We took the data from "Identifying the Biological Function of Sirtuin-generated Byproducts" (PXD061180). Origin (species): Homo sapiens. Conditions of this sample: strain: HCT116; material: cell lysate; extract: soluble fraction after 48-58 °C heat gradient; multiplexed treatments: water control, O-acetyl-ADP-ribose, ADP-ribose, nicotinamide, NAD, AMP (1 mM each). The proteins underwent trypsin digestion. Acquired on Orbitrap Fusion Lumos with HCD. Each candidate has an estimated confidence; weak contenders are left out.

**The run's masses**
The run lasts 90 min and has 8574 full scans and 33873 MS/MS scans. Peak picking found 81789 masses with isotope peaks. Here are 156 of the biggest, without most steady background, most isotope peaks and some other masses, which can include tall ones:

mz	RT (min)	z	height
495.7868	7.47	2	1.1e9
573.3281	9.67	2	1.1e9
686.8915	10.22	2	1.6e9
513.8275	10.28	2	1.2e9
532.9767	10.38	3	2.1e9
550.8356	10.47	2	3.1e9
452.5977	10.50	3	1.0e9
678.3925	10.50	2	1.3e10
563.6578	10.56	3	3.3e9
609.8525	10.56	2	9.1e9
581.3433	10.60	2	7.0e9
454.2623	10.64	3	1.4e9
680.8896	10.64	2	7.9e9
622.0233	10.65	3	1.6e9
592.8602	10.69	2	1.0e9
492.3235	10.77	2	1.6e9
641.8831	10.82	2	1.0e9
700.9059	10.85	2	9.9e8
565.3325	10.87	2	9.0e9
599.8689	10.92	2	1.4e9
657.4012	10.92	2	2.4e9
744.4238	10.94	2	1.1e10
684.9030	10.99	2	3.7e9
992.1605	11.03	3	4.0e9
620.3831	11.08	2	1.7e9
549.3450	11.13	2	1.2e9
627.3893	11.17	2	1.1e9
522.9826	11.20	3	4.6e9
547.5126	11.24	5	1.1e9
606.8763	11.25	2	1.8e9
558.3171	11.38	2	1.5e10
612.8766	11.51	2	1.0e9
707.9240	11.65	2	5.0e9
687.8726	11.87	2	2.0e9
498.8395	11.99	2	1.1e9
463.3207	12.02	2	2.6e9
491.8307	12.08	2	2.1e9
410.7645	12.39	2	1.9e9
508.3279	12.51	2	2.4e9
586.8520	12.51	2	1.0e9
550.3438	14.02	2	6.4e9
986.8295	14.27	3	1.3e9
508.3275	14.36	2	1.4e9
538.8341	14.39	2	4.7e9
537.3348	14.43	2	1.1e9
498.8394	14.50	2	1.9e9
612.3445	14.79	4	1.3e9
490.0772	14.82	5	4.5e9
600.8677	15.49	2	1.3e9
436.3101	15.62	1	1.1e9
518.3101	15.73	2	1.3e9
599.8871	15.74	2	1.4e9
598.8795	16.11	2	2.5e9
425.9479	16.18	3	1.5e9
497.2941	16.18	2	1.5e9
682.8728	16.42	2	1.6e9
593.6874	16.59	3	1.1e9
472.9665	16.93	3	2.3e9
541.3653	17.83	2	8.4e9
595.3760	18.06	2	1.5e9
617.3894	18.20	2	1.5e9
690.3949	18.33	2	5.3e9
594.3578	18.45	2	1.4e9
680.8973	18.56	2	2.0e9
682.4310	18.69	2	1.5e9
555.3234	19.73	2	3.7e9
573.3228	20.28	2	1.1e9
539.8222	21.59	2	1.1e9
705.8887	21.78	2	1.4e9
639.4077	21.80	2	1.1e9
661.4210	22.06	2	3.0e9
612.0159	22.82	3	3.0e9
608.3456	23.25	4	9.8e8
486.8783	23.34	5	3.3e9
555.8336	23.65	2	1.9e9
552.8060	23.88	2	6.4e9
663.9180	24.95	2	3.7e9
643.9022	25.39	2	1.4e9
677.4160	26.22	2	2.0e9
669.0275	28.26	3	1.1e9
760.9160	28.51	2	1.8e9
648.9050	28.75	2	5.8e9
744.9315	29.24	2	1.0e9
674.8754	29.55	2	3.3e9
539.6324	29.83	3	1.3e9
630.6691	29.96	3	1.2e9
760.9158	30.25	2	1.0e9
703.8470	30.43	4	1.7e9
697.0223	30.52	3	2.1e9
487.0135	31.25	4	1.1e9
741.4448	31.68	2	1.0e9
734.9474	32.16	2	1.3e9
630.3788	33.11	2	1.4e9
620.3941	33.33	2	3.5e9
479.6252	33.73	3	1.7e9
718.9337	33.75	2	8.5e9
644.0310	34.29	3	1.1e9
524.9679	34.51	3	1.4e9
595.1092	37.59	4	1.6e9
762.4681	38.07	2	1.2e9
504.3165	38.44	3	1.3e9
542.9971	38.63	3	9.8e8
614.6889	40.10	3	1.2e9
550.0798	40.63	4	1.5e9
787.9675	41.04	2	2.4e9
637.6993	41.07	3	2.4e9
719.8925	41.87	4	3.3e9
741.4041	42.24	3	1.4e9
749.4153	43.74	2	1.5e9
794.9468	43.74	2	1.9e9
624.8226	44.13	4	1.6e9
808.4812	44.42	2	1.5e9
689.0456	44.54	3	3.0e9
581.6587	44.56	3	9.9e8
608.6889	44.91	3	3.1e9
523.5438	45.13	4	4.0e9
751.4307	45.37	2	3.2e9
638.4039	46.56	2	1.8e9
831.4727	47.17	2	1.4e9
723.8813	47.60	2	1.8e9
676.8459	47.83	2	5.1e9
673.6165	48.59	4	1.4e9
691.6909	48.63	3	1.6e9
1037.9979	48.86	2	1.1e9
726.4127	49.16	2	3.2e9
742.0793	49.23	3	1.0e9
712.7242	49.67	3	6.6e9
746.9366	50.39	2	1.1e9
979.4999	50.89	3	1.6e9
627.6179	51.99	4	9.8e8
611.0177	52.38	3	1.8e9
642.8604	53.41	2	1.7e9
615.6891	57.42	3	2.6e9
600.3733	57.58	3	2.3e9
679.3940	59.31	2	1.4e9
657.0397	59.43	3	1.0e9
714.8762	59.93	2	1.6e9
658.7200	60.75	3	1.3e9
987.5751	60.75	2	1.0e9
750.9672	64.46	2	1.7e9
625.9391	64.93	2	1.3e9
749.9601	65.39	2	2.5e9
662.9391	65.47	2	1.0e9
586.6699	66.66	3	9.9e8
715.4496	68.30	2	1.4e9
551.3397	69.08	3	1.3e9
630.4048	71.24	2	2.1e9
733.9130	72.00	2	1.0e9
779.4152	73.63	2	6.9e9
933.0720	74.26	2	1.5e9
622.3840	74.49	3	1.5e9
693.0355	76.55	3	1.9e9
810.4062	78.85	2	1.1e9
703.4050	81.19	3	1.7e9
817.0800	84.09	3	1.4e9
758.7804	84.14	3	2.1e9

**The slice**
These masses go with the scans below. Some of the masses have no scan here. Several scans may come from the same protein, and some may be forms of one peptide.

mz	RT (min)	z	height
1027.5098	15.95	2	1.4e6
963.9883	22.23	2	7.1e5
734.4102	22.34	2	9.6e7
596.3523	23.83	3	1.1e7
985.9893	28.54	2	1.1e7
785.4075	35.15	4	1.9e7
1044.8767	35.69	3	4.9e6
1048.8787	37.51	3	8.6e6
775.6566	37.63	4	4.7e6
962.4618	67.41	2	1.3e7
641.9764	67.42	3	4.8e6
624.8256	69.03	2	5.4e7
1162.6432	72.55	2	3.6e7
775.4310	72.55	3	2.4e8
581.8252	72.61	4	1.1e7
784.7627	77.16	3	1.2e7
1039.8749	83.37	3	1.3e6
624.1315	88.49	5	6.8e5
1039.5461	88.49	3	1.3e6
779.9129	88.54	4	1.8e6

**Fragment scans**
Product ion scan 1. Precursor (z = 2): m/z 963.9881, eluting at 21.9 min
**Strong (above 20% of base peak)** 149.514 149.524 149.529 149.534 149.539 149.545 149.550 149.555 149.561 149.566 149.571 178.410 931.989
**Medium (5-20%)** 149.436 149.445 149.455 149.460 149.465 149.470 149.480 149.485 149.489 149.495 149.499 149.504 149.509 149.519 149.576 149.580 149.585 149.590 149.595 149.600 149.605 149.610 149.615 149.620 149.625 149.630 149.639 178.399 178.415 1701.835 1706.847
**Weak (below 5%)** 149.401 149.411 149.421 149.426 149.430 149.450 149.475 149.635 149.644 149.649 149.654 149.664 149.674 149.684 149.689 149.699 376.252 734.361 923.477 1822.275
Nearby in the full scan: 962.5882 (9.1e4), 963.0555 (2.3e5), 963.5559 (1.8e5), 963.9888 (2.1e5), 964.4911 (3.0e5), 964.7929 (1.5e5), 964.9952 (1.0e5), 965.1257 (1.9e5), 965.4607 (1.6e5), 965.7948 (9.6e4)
Assigned peaks: 376.252: b1, 734.361: y7, 931.989: parent-64^2
Peptide call: [TMTpro]-AEQNM[Oxidation]VSIAVGC[Carbamidomethyl]ATR (outside chance)
Protein: Transketolase (TKT, P29401), if the peptide is right

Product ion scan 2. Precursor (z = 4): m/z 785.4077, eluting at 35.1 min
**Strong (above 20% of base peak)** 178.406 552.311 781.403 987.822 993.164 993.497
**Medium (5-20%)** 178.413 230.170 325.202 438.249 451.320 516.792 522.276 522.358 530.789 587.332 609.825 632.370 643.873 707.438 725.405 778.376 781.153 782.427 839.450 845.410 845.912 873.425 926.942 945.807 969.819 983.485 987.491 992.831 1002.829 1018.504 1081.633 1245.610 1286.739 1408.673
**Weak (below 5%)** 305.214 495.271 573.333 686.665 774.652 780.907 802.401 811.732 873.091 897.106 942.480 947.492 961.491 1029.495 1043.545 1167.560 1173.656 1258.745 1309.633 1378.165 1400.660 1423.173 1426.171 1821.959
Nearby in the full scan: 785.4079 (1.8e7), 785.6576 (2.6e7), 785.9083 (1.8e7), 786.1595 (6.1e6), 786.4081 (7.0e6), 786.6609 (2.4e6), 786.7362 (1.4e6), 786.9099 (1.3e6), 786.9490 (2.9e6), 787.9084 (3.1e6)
Assigned peaks: 305.214: tag ion, 325.202: b3^2, 438.249: b5^2, 451.320: y1, 495.271: b6^2, 522.276: b7-17^2, 522.358: y2, 530.789: b7^2, 587.332: b8^2, 609.825: y8^2, 632.370: b3-17, 643.873: b9^2, 707.438: y4, 725.405: b10^2, 780.907: parent-18^4, 781.153: parent-17^4, 781.403: parent-17^4+i, 782.427: b11^2, 839.450: b12^2, 845.410: y12^2, 845.912: y12^2+i, 926.942: y13^2, 983.485: y14^2, 1029.495: b15^2, 1043.545: b7-17, 1081.633: y7, 1173.656: b8, 1245.610: y19^2, 1258.745: a9, 1286.739: b9
Peptide call: [TMTpro]-TSRPENAIIYNNNEDFQVGQAK[TMTpro] + a sodium ion in place of a proton (+21.982 Da) (site open) (probable)
Protein: Transketolase (TKT, P29401)

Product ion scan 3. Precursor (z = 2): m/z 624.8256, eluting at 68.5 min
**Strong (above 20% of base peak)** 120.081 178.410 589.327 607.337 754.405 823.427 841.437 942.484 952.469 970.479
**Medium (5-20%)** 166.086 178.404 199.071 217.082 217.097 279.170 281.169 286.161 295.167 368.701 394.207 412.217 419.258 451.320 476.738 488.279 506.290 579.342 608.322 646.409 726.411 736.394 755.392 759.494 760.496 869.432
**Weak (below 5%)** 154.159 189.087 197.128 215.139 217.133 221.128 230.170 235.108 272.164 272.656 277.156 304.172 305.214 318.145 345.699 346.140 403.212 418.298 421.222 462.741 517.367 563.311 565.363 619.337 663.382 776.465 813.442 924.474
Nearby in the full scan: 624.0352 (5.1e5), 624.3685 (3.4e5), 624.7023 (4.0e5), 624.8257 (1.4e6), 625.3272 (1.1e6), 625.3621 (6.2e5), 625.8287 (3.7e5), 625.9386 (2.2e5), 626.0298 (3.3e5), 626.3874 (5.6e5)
Assigned peaks: 120.081: imm. F, 166.086: y1, 189.087: int ST, 199.071: int SE-18, 217.082: int SE, 217.097: int FS-18, 235.108: int FS, 279.170: y2, 305.214: tag ion, 419.258: b1, 488.279: b2-18, 506.290: b2, 579.342: a3, 589.327: b3-18, 607.337: b3, 726.411: a4, 736.394: b4-18, 754.405: b4, 813.442: a5, 823.427: b5-18, 841.437: b5, 942.484: a6, 952.469: b6-18, 970.479: b6
Peptide call: [TMTpro]-NSTFSEIF (secure)
Protein: Transketolase (TKT, P29401) (or a close relative)

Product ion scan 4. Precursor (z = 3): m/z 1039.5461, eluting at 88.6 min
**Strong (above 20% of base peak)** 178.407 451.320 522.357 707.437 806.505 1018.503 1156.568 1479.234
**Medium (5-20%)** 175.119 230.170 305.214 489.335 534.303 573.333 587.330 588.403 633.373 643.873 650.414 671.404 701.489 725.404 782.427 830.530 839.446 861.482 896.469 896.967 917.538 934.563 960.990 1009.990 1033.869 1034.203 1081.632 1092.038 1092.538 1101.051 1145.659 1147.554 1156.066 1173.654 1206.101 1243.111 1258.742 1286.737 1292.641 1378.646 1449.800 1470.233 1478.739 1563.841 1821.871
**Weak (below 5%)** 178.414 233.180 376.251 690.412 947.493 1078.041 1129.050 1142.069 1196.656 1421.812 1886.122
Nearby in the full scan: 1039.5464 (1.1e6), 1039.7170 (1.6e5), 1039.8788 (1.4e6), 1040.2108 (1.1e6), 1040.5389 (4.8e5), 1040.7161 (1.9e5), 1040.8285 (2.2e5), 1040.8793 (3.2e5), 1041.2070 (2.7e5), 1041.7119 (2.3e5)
Against scan 2, the neutral mass is about 21.99 Da lighter. Shared peaks include that scan's b9^2, b10^2, b11^2, b12^2, y1, y2, y4 and y7. Shifted by that mass, divided by the ion's charge: that scan's b15^2 to 1018.503.
Assigned peaks: 305.214: tag ion, 451.320: y1, 522.357: y2, 587.330: b8^2, 643.873: b9^2, 650.414: y3, 690.412: y4-17, 707.437: y4, 725.404: b10^2, 782.427: b11^2, 806.505: y5, 839.446: b12^2, 896.469: b13^2, 896.967: b13^2+i, 917.538: y6-17, 934.563: y6, 960.990: b14^2, 1009.990: b15-17^2, 1018.503: b15^2, 1033.869: parent-17^3, 1034.203: parent-17^3+i, 1081.632: y7, 1092.038: b16^2, 1092.538: b16^2+i, 1145.659: a8, 1147.554: b17-17^2, 1156.066: b17^2, 1156.568: b17^2+i, 1173.654: b8, 1196.656: y8, 1258.742: a9, 1286.737: b9, 1421.812: a10, 1449.800: b10, 1563.841: b11
Peptide call: [TMTpro]-TSRPENAIIYNNNEDFQVGQAK[TMTpro] (secure)
Protein: Transketolase (TKT, P29401)

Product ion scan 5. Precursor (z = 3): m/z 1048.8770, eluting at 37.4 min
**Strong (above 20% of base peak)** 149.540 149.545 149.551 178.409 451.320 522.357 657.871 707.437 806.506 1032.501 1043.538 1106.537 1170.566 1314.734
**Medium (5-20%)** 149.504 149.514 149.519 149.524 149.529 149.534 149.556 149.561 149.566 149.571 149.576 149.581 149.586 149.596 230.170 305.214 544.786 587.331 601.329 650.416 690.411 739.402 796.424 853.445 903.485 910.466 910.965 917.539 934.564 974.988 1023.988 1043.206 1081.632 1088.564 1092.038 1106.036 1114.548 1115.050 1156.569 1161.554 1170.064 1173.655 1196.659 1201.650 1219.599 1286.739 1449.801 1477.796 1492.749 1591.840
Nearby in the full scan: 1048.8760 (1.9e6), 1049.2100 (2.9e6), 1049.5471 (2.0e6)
Compared with scan 4, this peptide measures about 27.99 Da heavier. The peaks in common include scan 4's y1, y2, y3, y4, y5, y6, y7 and y8. Moved by the same mass, divided by the ion's charge: scan 4's b8 to 1201.650, b8^2 to 601.329, b9 to 1314.734, b9^2 to 657.871, b10 to 1477.796.
Assigned peaks: 305.214: tag ion, 451.320: y1, 522.357: y2, 544.786: b7^2, 601.329: b8^2, 650.416: y3, 657.871: b9^2, 690.411: y4-17, 707.437: y4, 739.402: b10^2, 796.424: b11^2, 806.506: y5, 853.445: b12^2, 903.485: b5, 910.466: b13^2, 910.965: b13^2+i, 917.539: y6-17, 934.564: y6, 974.988: b14^2, 1023.988: b15-17^2, 1032.501: b15^2, 1043.206: parent-17^3, 1043.538: parent-17^3+i, 1081.632: y7, 1088.564: b7, 1106.036: b16^2, 1106.537: b16^2+i, 1161.554: b17-17^2, 1170.064: b17^2, 1170.566: b17^2+i, 1173.655: a8, 1196.659: y8, 1201.650: b8, 1219.599: b18^2, 1286.739: a9, 1314.734: b9, 1449.801: a10, 1477.796: b10, 1591.840: b11
Peptide call: [TMTpro]-TS[Formyl]RPENAIIYNNNEDFQVGQAK[TMTpro] (uncertain); alternatively [TMTpro]-T[Formyl]SRPENAIIYNNNEDFQVGQAK[TMTpro] (outside chance)
Protein: Transketolase (TKT, P29401)

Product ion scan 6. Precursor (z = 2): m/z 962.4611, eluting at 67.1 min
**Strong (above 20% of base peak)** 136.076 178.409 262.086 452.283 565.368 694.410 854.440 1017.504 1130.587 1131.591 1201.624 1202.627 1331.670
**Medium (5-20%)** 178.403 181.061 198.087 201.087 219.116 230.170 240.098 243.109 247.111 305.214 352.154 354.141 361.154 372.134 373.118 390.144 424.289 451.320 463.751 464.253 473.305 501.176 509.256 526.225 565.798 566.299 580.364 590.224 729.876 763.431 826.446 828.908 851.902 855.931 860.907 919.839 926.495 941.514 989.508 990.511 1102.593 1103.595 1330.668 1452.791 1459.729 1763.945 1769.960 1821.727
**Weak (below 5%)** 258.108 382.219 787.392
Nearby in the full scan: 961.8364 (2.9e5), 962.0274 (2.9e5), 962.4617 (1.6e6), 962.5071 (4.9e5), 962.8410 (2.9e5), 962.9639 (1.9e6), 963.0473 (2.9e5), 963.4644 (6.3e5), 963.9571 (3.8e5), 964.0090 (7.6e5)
Assigned peaks: 136.076: imm. Y, 305.214: tag ion, 352.154: y3, 361.154: int NM[Oxidation]V, 390.144: int QNM[Oxidation], 424.289: a1, 452.283: b1, 565.368: b2, 694.410: b3, 826.446: a4, 854.440: b4, 989.508: a5, 990.511: a5+i, 1017.504: b5, 1102.593: a6, 1103.595: a6+i, 1130.587: b6, 1131.591: b6+i, 1201.624: b7, 1202.627: b7+i, 1330.668: b8
Peptide call: [TMTpro]-FIEC[Carbamidomethyl]YIAEQNM[Oxidation]VS (secure)
Protein: Transketolase (TKT, P29401)

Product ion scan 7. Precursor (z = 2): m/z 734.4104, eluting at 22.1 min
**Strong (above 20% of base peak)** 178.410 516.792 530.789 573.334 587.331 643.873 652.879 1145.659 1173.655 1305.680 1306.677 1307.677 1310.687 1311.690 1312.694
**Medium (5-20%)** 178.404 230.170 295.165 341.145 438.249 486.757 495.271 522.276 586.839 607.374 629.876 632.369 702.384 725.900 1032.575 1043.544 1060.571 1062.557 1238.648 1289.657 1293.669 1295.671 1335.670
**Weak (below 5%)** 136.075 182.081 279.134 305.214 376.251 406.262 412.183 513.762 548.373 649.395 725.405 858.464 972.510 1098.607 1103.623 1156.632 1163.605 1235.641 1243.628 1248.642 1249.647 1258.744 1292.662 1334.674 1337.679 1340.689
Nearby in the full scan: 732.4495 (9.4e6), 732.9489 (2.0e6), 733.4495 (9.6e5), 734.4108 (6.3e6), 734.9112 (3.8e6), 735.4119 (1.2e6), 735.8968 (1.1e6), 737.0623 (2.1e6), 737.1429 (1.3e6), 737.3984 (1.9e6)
Compared with scan 4, the neutral mass is about 1648.81 Da lighter. Recurring here: that scan's b8, b8^2 and b9^2.
Assigned peaks: 136.075: imm. Y, 182.081: y1, 295.165: y2, 305.214: tag ion, 341.145: int PEN, 406.262: b1, 412.183: int PENA, 438.249: b5^2, 486.757: b6-17^2, 495.271: b6^2, 522.276: b7-17^2, 530.789: b7^2, 587.331: b8^2, 632.369: b3-17, 643.873: b9^2, 649.395: b3, 725.405: parent-18^2, 725.900: parent-17^2, 858.464: b5-17, 972.510: b6-17, 1032.575: a7, 1043.544: b7-17, 1060.571: b7, 1062.557: y9, 1145.659: a8, 1156.632: b8-17, 1173.655: b8
Peptide call: [TMTpro]-TSRPENAIIY (secure)
Protein: Transketolase (TKT, P29401)

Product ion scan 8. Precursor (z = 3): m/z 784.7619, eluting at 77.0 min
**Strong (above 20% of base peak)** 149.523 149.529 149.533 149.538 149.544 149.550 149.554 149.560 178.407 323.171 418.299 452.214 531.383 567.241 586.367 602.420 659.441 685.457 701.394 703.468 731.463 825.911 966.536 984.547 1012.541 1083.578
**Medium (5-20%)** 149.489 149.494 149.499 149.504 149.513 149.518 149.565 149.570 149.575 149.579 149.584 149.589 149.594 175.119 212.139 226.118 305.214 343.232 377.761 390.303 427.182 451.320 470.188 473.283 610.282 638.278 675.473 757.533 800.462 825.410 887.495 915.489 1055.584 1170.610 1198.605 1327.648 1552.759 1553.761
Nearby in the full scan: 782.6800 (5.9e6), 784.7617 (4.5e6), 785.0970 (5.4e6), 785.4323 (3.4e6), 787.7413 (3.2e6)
Assigned peaks: 175.119: y1, 226.118: int PQ, 305.214: tag ion, 323.171: int PPQ, 390.303: a1, 418.299: b1, 427.182: int PS[Formyl]VD, 452.214: int PPQE, 470.188: int PQED, 473.283: y4, 531.383: b2, 567.241: int PPQED, 586.367: y5, 602.420: b3, 638.278: int PPQEDA, 675.473: a4, 685.457: b4-18, 701.394: y6, 703.468: b4, 800.462: y7, 825.410: y15^2, 825.911: y15^2+i, 915.489: y8, 1012.541: y9, 1083.578: y10, 1198.605: y11, 1327.648: y12, 1552.759: y14, 1553.761: y14+i
Peptide call: [TMTpro]-ILATPPQEDAPS[Formyl]VDIANIR (favoured)
Protein: Transketolase (TKT, P29401), if the peptide is right

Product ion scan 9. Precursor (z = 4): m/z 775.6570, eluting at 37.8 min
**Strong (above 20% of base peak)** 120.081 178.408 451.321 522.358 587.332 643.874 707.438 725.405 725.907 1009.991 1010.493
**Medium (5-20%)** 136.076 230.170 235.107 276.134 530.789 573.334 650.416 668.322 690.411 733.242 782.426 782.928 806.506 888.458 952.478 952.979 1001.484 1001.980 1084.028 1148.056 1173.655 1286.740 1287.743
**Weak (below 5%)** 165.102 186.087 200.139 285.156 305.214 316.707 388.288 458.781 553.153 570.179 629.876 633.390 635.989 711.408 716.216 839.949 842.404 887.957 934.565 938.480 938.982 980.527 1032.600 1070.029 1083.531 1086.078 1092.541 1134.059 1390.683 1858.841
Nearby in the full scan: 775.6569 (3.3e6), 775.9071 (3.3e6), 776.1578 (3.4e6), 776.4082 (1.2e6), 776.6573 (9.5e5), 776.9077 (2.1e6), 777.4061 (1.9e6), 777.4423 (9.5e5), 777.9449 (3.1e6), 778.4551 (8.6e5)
Assigned peaks: 120.081: imm. F, 136.076: imm. Y, 186.087: int NA, 276.134: int FQ, 285.156: int QVG, 305.214: tag ion, 451.321: y1, 522.358: y2, 530.789: b7^2, 587.332: b8^2, 633.390: y3-17, 643.874: b9^2, 650.416: y3, 690.411: y4-17, 707.438: y4, 725.405: b10^2, 725.907: b10^2+i, 782.426: b11^2, 782.928: b11^2+i, 806.506: y5, 887.957: b13^2, 934.565: y6, 952.478: b14^2, 1001.484: b15-17^2, 1001.980: b15-17^2+i, 1009.991: b15^2, 1083.531: b16^2, 1173.655: b8, 1286.740: b9, 1287.743: b9+i
Peptide call: [TMTpro]-TSRPENAIIYNNN[Ammonia-loss]EDFQVGQAK[TMTpro] (outside chance); alternatively [TMTpro]-TSRPENAIIYNN[Ammonia-loss]NEDFQVGQAK[TMTpro] (outside chance)
Protein: Transketolase (TKT, P29401), if the peptide is right

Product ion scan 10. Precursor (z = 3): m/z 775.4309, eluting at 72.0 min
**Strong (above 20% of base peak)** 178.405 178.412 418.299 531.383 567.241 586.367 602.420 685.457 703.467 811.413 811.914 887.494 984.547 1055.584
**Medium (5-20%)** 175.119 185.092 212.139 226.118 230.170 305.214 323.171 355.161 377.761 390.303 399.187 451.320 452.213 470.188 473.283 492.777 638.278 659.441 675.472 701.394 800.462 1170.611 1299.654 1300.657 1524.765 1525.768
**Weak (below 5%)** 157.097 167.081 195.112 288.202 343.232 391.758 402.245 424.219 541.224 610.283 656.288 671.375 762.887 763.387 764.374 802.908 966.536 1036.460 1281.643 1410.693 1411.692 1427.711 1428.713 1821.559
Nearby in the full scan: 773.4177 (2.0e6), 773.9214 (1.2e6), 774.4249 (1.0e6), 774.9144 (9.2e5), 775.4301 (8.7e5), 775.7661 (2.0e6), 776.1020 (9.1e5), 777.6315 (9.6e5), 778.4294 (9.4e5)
Assigned peaks: 157.097: int PS-28, 167.081: int PS-18, 175.119: y1, 185.092: int PS, 195.112: int PP, 226.118: int PQ, 288.202: y2, 305.214: tag ion, 323.171: int PPQ, 355.161: int PQE, 390.303: a1, 399.187: int PSVD, 402.245: y3, 418.299: b1, 424.219: int TPPQ, 452.213: int PPQE, 470.188: int PQED, 473.283: y4, 492.777: y9^2, 531.383: b2, 541.224: int PQEDA, 567.241: int PPQED, 586.367: y5, 602.420: b3, 638.278: int PPQEDA, 675.472: a4, 685.457: b4-18, 701.394: y6, 703.467: b4, 762.887: y14^2, 763.387: y14^2+i, 800.462: y7, 811.413: y15^2, 811.914: y15^2+i, 887.494: y8, 966.536: y9-18, 984.547: y9, 1055.584: y10, 1170.611: y11, 1281.643: y12-18, 1299.654: y12, 1300.657: y12+i, 1410.693: y13-17, 1411.692: y13-17+i, 1427.711: y13, 1428.713: y13+i, 1524.765: y14, 1525.768: y14+i
Peptide call: [TMTpro]-ILATPPQEDAPSVDIANIR (secure)
Protein: Transketolase (TKT, P29401)

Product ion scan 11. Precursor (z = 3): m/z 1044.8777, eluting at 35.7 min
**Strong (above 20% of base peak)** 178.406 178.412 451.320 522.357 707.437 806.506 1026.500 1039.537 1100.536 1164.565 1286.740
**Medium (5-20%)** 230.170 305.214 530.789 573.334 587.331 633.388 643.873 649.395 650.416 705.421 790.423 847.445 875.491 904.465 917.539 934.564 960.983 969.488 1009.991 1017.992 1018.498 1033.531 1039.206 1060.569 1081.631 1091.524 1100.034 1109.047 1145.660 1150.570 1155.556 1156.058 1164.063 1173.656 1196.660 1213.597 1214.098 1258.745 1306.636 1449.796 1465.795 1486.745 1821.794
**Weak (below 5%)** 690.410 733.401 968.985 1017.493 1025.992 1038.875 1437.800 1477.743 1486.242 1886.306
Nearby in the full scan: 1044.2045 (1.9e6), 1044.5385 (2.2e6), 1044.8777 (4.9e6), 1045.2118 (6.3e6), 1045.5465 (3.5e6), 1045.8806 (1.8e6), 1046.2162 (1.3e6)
Assigned peaks: none
Peptide call: no confident match

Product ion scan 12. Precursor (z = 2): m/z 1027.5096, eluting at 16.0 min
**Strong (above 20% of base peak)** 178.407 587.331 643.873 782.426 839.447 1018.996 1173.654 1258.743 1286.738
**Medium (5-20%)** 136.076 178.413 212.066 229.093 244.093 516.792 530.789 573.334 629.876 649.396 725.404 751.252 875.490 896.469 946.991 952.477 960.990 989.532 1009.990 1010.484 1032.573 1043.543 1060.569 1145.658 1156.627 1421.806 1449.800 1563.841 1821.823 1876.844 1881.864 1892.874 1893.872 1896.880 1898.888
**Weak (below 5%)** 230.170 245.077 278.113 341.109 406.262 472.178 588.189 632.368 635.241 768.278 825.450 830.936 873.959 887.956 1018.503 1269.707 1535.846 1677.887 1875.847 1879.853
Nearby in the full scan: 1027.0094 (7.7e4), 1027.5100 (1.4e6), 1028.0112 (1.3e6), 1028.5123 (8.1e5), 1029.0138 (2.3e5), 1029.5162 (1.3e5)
Compared with scan 7, the neutral mass is about 586.20 Da heavier. Shared peaks include that scan's b1, b3, b7, b7^2, b8, b8^2 and b9^2. Moved by the same mass: that scan's y1 to 768.278 (y6 here).
Assigned peaks: 136.076: imm. Y, 229.093: int NN, 244.093: int EN, 245.077: y2-18, 278.113: int YN, 406.262: b1, 472.178: int NNNE, 530.789: b7^2, 587.331: b8^2, 588.189: y5-17, 632.368: b3-17, 643.873: b9^2, 649.396: b3, 725.404: b10^2, 751.252: y6-17, 768.278: y6, 782.426: b11^2, 830.936: b12-17^2, 839.447: b12^2, 875.490: b5, 887.956: b13-17^2, 896.469: b13^2, 952.477: b14-17^2, 960.990: b14^2, 989.532: b6, 1018.503: parent-18^2, 1018.996: parent-17^2, 1032.573: a7, 1043.543: b7-17, 1060.569: b7, 1145.658: a8, 1156.627: b8-17, 1173.654: b8, 1258.743: a9, 1269.707: b9-17, 1286.738: b9, 1421.806: a10, 1449.800: b10, 1535.846: a11, 1563.841: b11, 1677.887: b12
Peptide call: [TMTpro]-TSRPENAIIYNNNED (secure)
Protein: Transketolase (TKT, P29401)

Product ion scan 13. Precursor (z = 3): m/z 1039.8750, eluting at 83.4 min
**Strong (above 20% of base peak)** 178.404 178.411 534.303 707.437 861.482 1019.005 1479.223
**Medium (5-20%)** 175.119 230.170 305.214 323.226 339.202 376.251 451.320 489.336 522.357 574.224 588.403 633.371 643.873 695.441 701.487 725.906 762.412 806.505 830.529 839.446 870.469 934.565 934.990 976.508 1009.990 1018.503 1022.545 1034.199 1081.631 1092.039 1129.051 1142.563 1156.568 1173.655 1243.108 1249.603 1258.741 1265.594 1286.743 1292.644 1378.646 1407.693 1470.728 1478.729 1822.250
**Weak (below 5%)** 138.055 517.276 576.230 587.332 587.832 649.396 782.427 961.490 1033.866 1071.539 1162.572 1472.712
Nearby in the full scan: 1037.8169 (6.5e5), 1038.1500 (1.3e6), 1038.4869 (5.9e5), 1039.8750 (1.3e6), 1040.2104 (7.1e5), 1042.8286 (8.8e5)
Relative to scan 4, this peptide measures about 0.99 Da heavier. The peaks in common include that scan's b11^2, b12^2, y1, y2, y4, y5, y6 and y7. Moved by the same mass, divided by the ion's charge: that scan's b14^2 to 961.490, b15^2 to 1019.005, b17^2 to 1156.568.
Assigned peaks: 305.214: tag ion, 451.320: y1, 522.357: y2, 587.332: b8^2, 587.832: b8^2+i, 643.873: b9^2, 649.396: b3, 707.437: y4, 782.427: b11^2, 806.505: y5, 839.446: b12^2, 934.565: y6, 961.490: b14^2, 1009.990: b15-18^2, 1019.005: b15^2, 1033.866: parent-18^3, 1034.199: parent-17^3, 1081.631: y7, 1156.568: b17^2, 1173.655: b8, 1258.741: a9, 1286.743: b9
Peptide call: [TMTpro]-TSRPENAIIYNNN[Deamidated]EDFQVGQAK[TMTpro] (probable); alternatively [TMTpro]-TSRPENAIIYNN[Deamidated]NEDFQVGQAK[TMTpro] (outside chance)
Protein: Transketolase (TKT, P29401)

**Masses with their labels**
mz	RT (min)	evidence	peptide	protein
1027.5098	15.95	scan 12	[TMTpro]-TSRPENAIIYNNNED	TKT
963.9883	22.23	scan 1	[TMTpro]-AEQNM[Oxidation]VSIAVGC[Carbamidomethyl]ATR (only a guess)	TKT, if the peptide is right
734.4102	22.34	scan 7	[TMTpro]-TSRPENAIIY	TKT
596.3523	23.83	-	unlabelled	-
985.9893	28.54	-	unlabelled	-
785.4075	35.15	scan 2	[TMTpro]-TSRPENAIIYNNNEDFQVGQAK[TMTpro] with a sodium ion in place of a proton (+21.982 Da) (unlocalised)	TKT
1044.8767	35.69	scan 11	unlabelled	-
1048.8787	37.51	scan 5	[TMTpro]-TS[Formyl]RPENAIIYNNNEDFQVGQAK[TMTpro] (site uncertain)	TKT
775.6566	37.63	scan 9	[TMTpro]-TSRPENAIIYNNN[Ammonia-loss]EDFQVGQAK[TMTpro] (only a guess)	TKT, if the peptide is right
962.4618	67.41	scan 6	[TMTpro]-FIEC[Carbamidomethyl]YIAEQNM[Oxidation]VS	TKT
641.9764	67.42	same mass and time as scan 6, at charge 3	[TMTpro]-FIEC[Carbamidomethyl]YIAEQNM[Oxidation]VS	TKT
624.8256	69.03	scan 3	[TMTpro]-NSTFSEIF	TKT (or a close relative)
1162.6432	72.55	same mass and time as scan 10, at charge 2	[TMTpro]-ILATPPQEDAPSVDIANIR	TKT
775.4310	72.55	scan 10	[TMTpro]-ILATPPQEDAPSVDIANIR	TKT
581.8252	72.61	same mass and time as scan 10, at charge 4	[TMTpro]-ILATPPQEDAPSVDIANIR	TKT
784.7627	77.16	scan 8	[TMTpro]-ILATPPQEDAPS[Formyl]VDIANIR (uncertain)	TKT, if the peptide is right
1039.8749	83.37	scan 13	[TMTpro]-TSRPENAIIYNNN[Deamidated]EDFQVGQAK[TMTpro] (site uncertain)	TKT
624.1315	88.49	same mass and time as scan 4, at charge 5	[TMTpro]-TSRPENAIIYNNNEDFQVGQAK[TMTpro]	TKT
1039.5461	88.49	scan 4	[TMTpro]-TSRPENAIIYNNNEDFQVGQAK[TMTpro]	TKT
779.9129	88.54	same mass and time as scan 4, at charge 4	[TMTpro]-TSRPENAIIYNNNEDFQVGQAK[TMTpro]	TKT

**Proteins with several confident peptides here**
- Scans 2, 3, 4, 5, 6, 7, 10, 12 and 13: 6 peptides of Transketolase (TKT, P29401). These scans cover residues 284-302, 344-351, 359-371 and 472-493 of its 623 residues. 1 of the peptides could also come from a close relative. Scans 1, 8 and 9 may belong here too.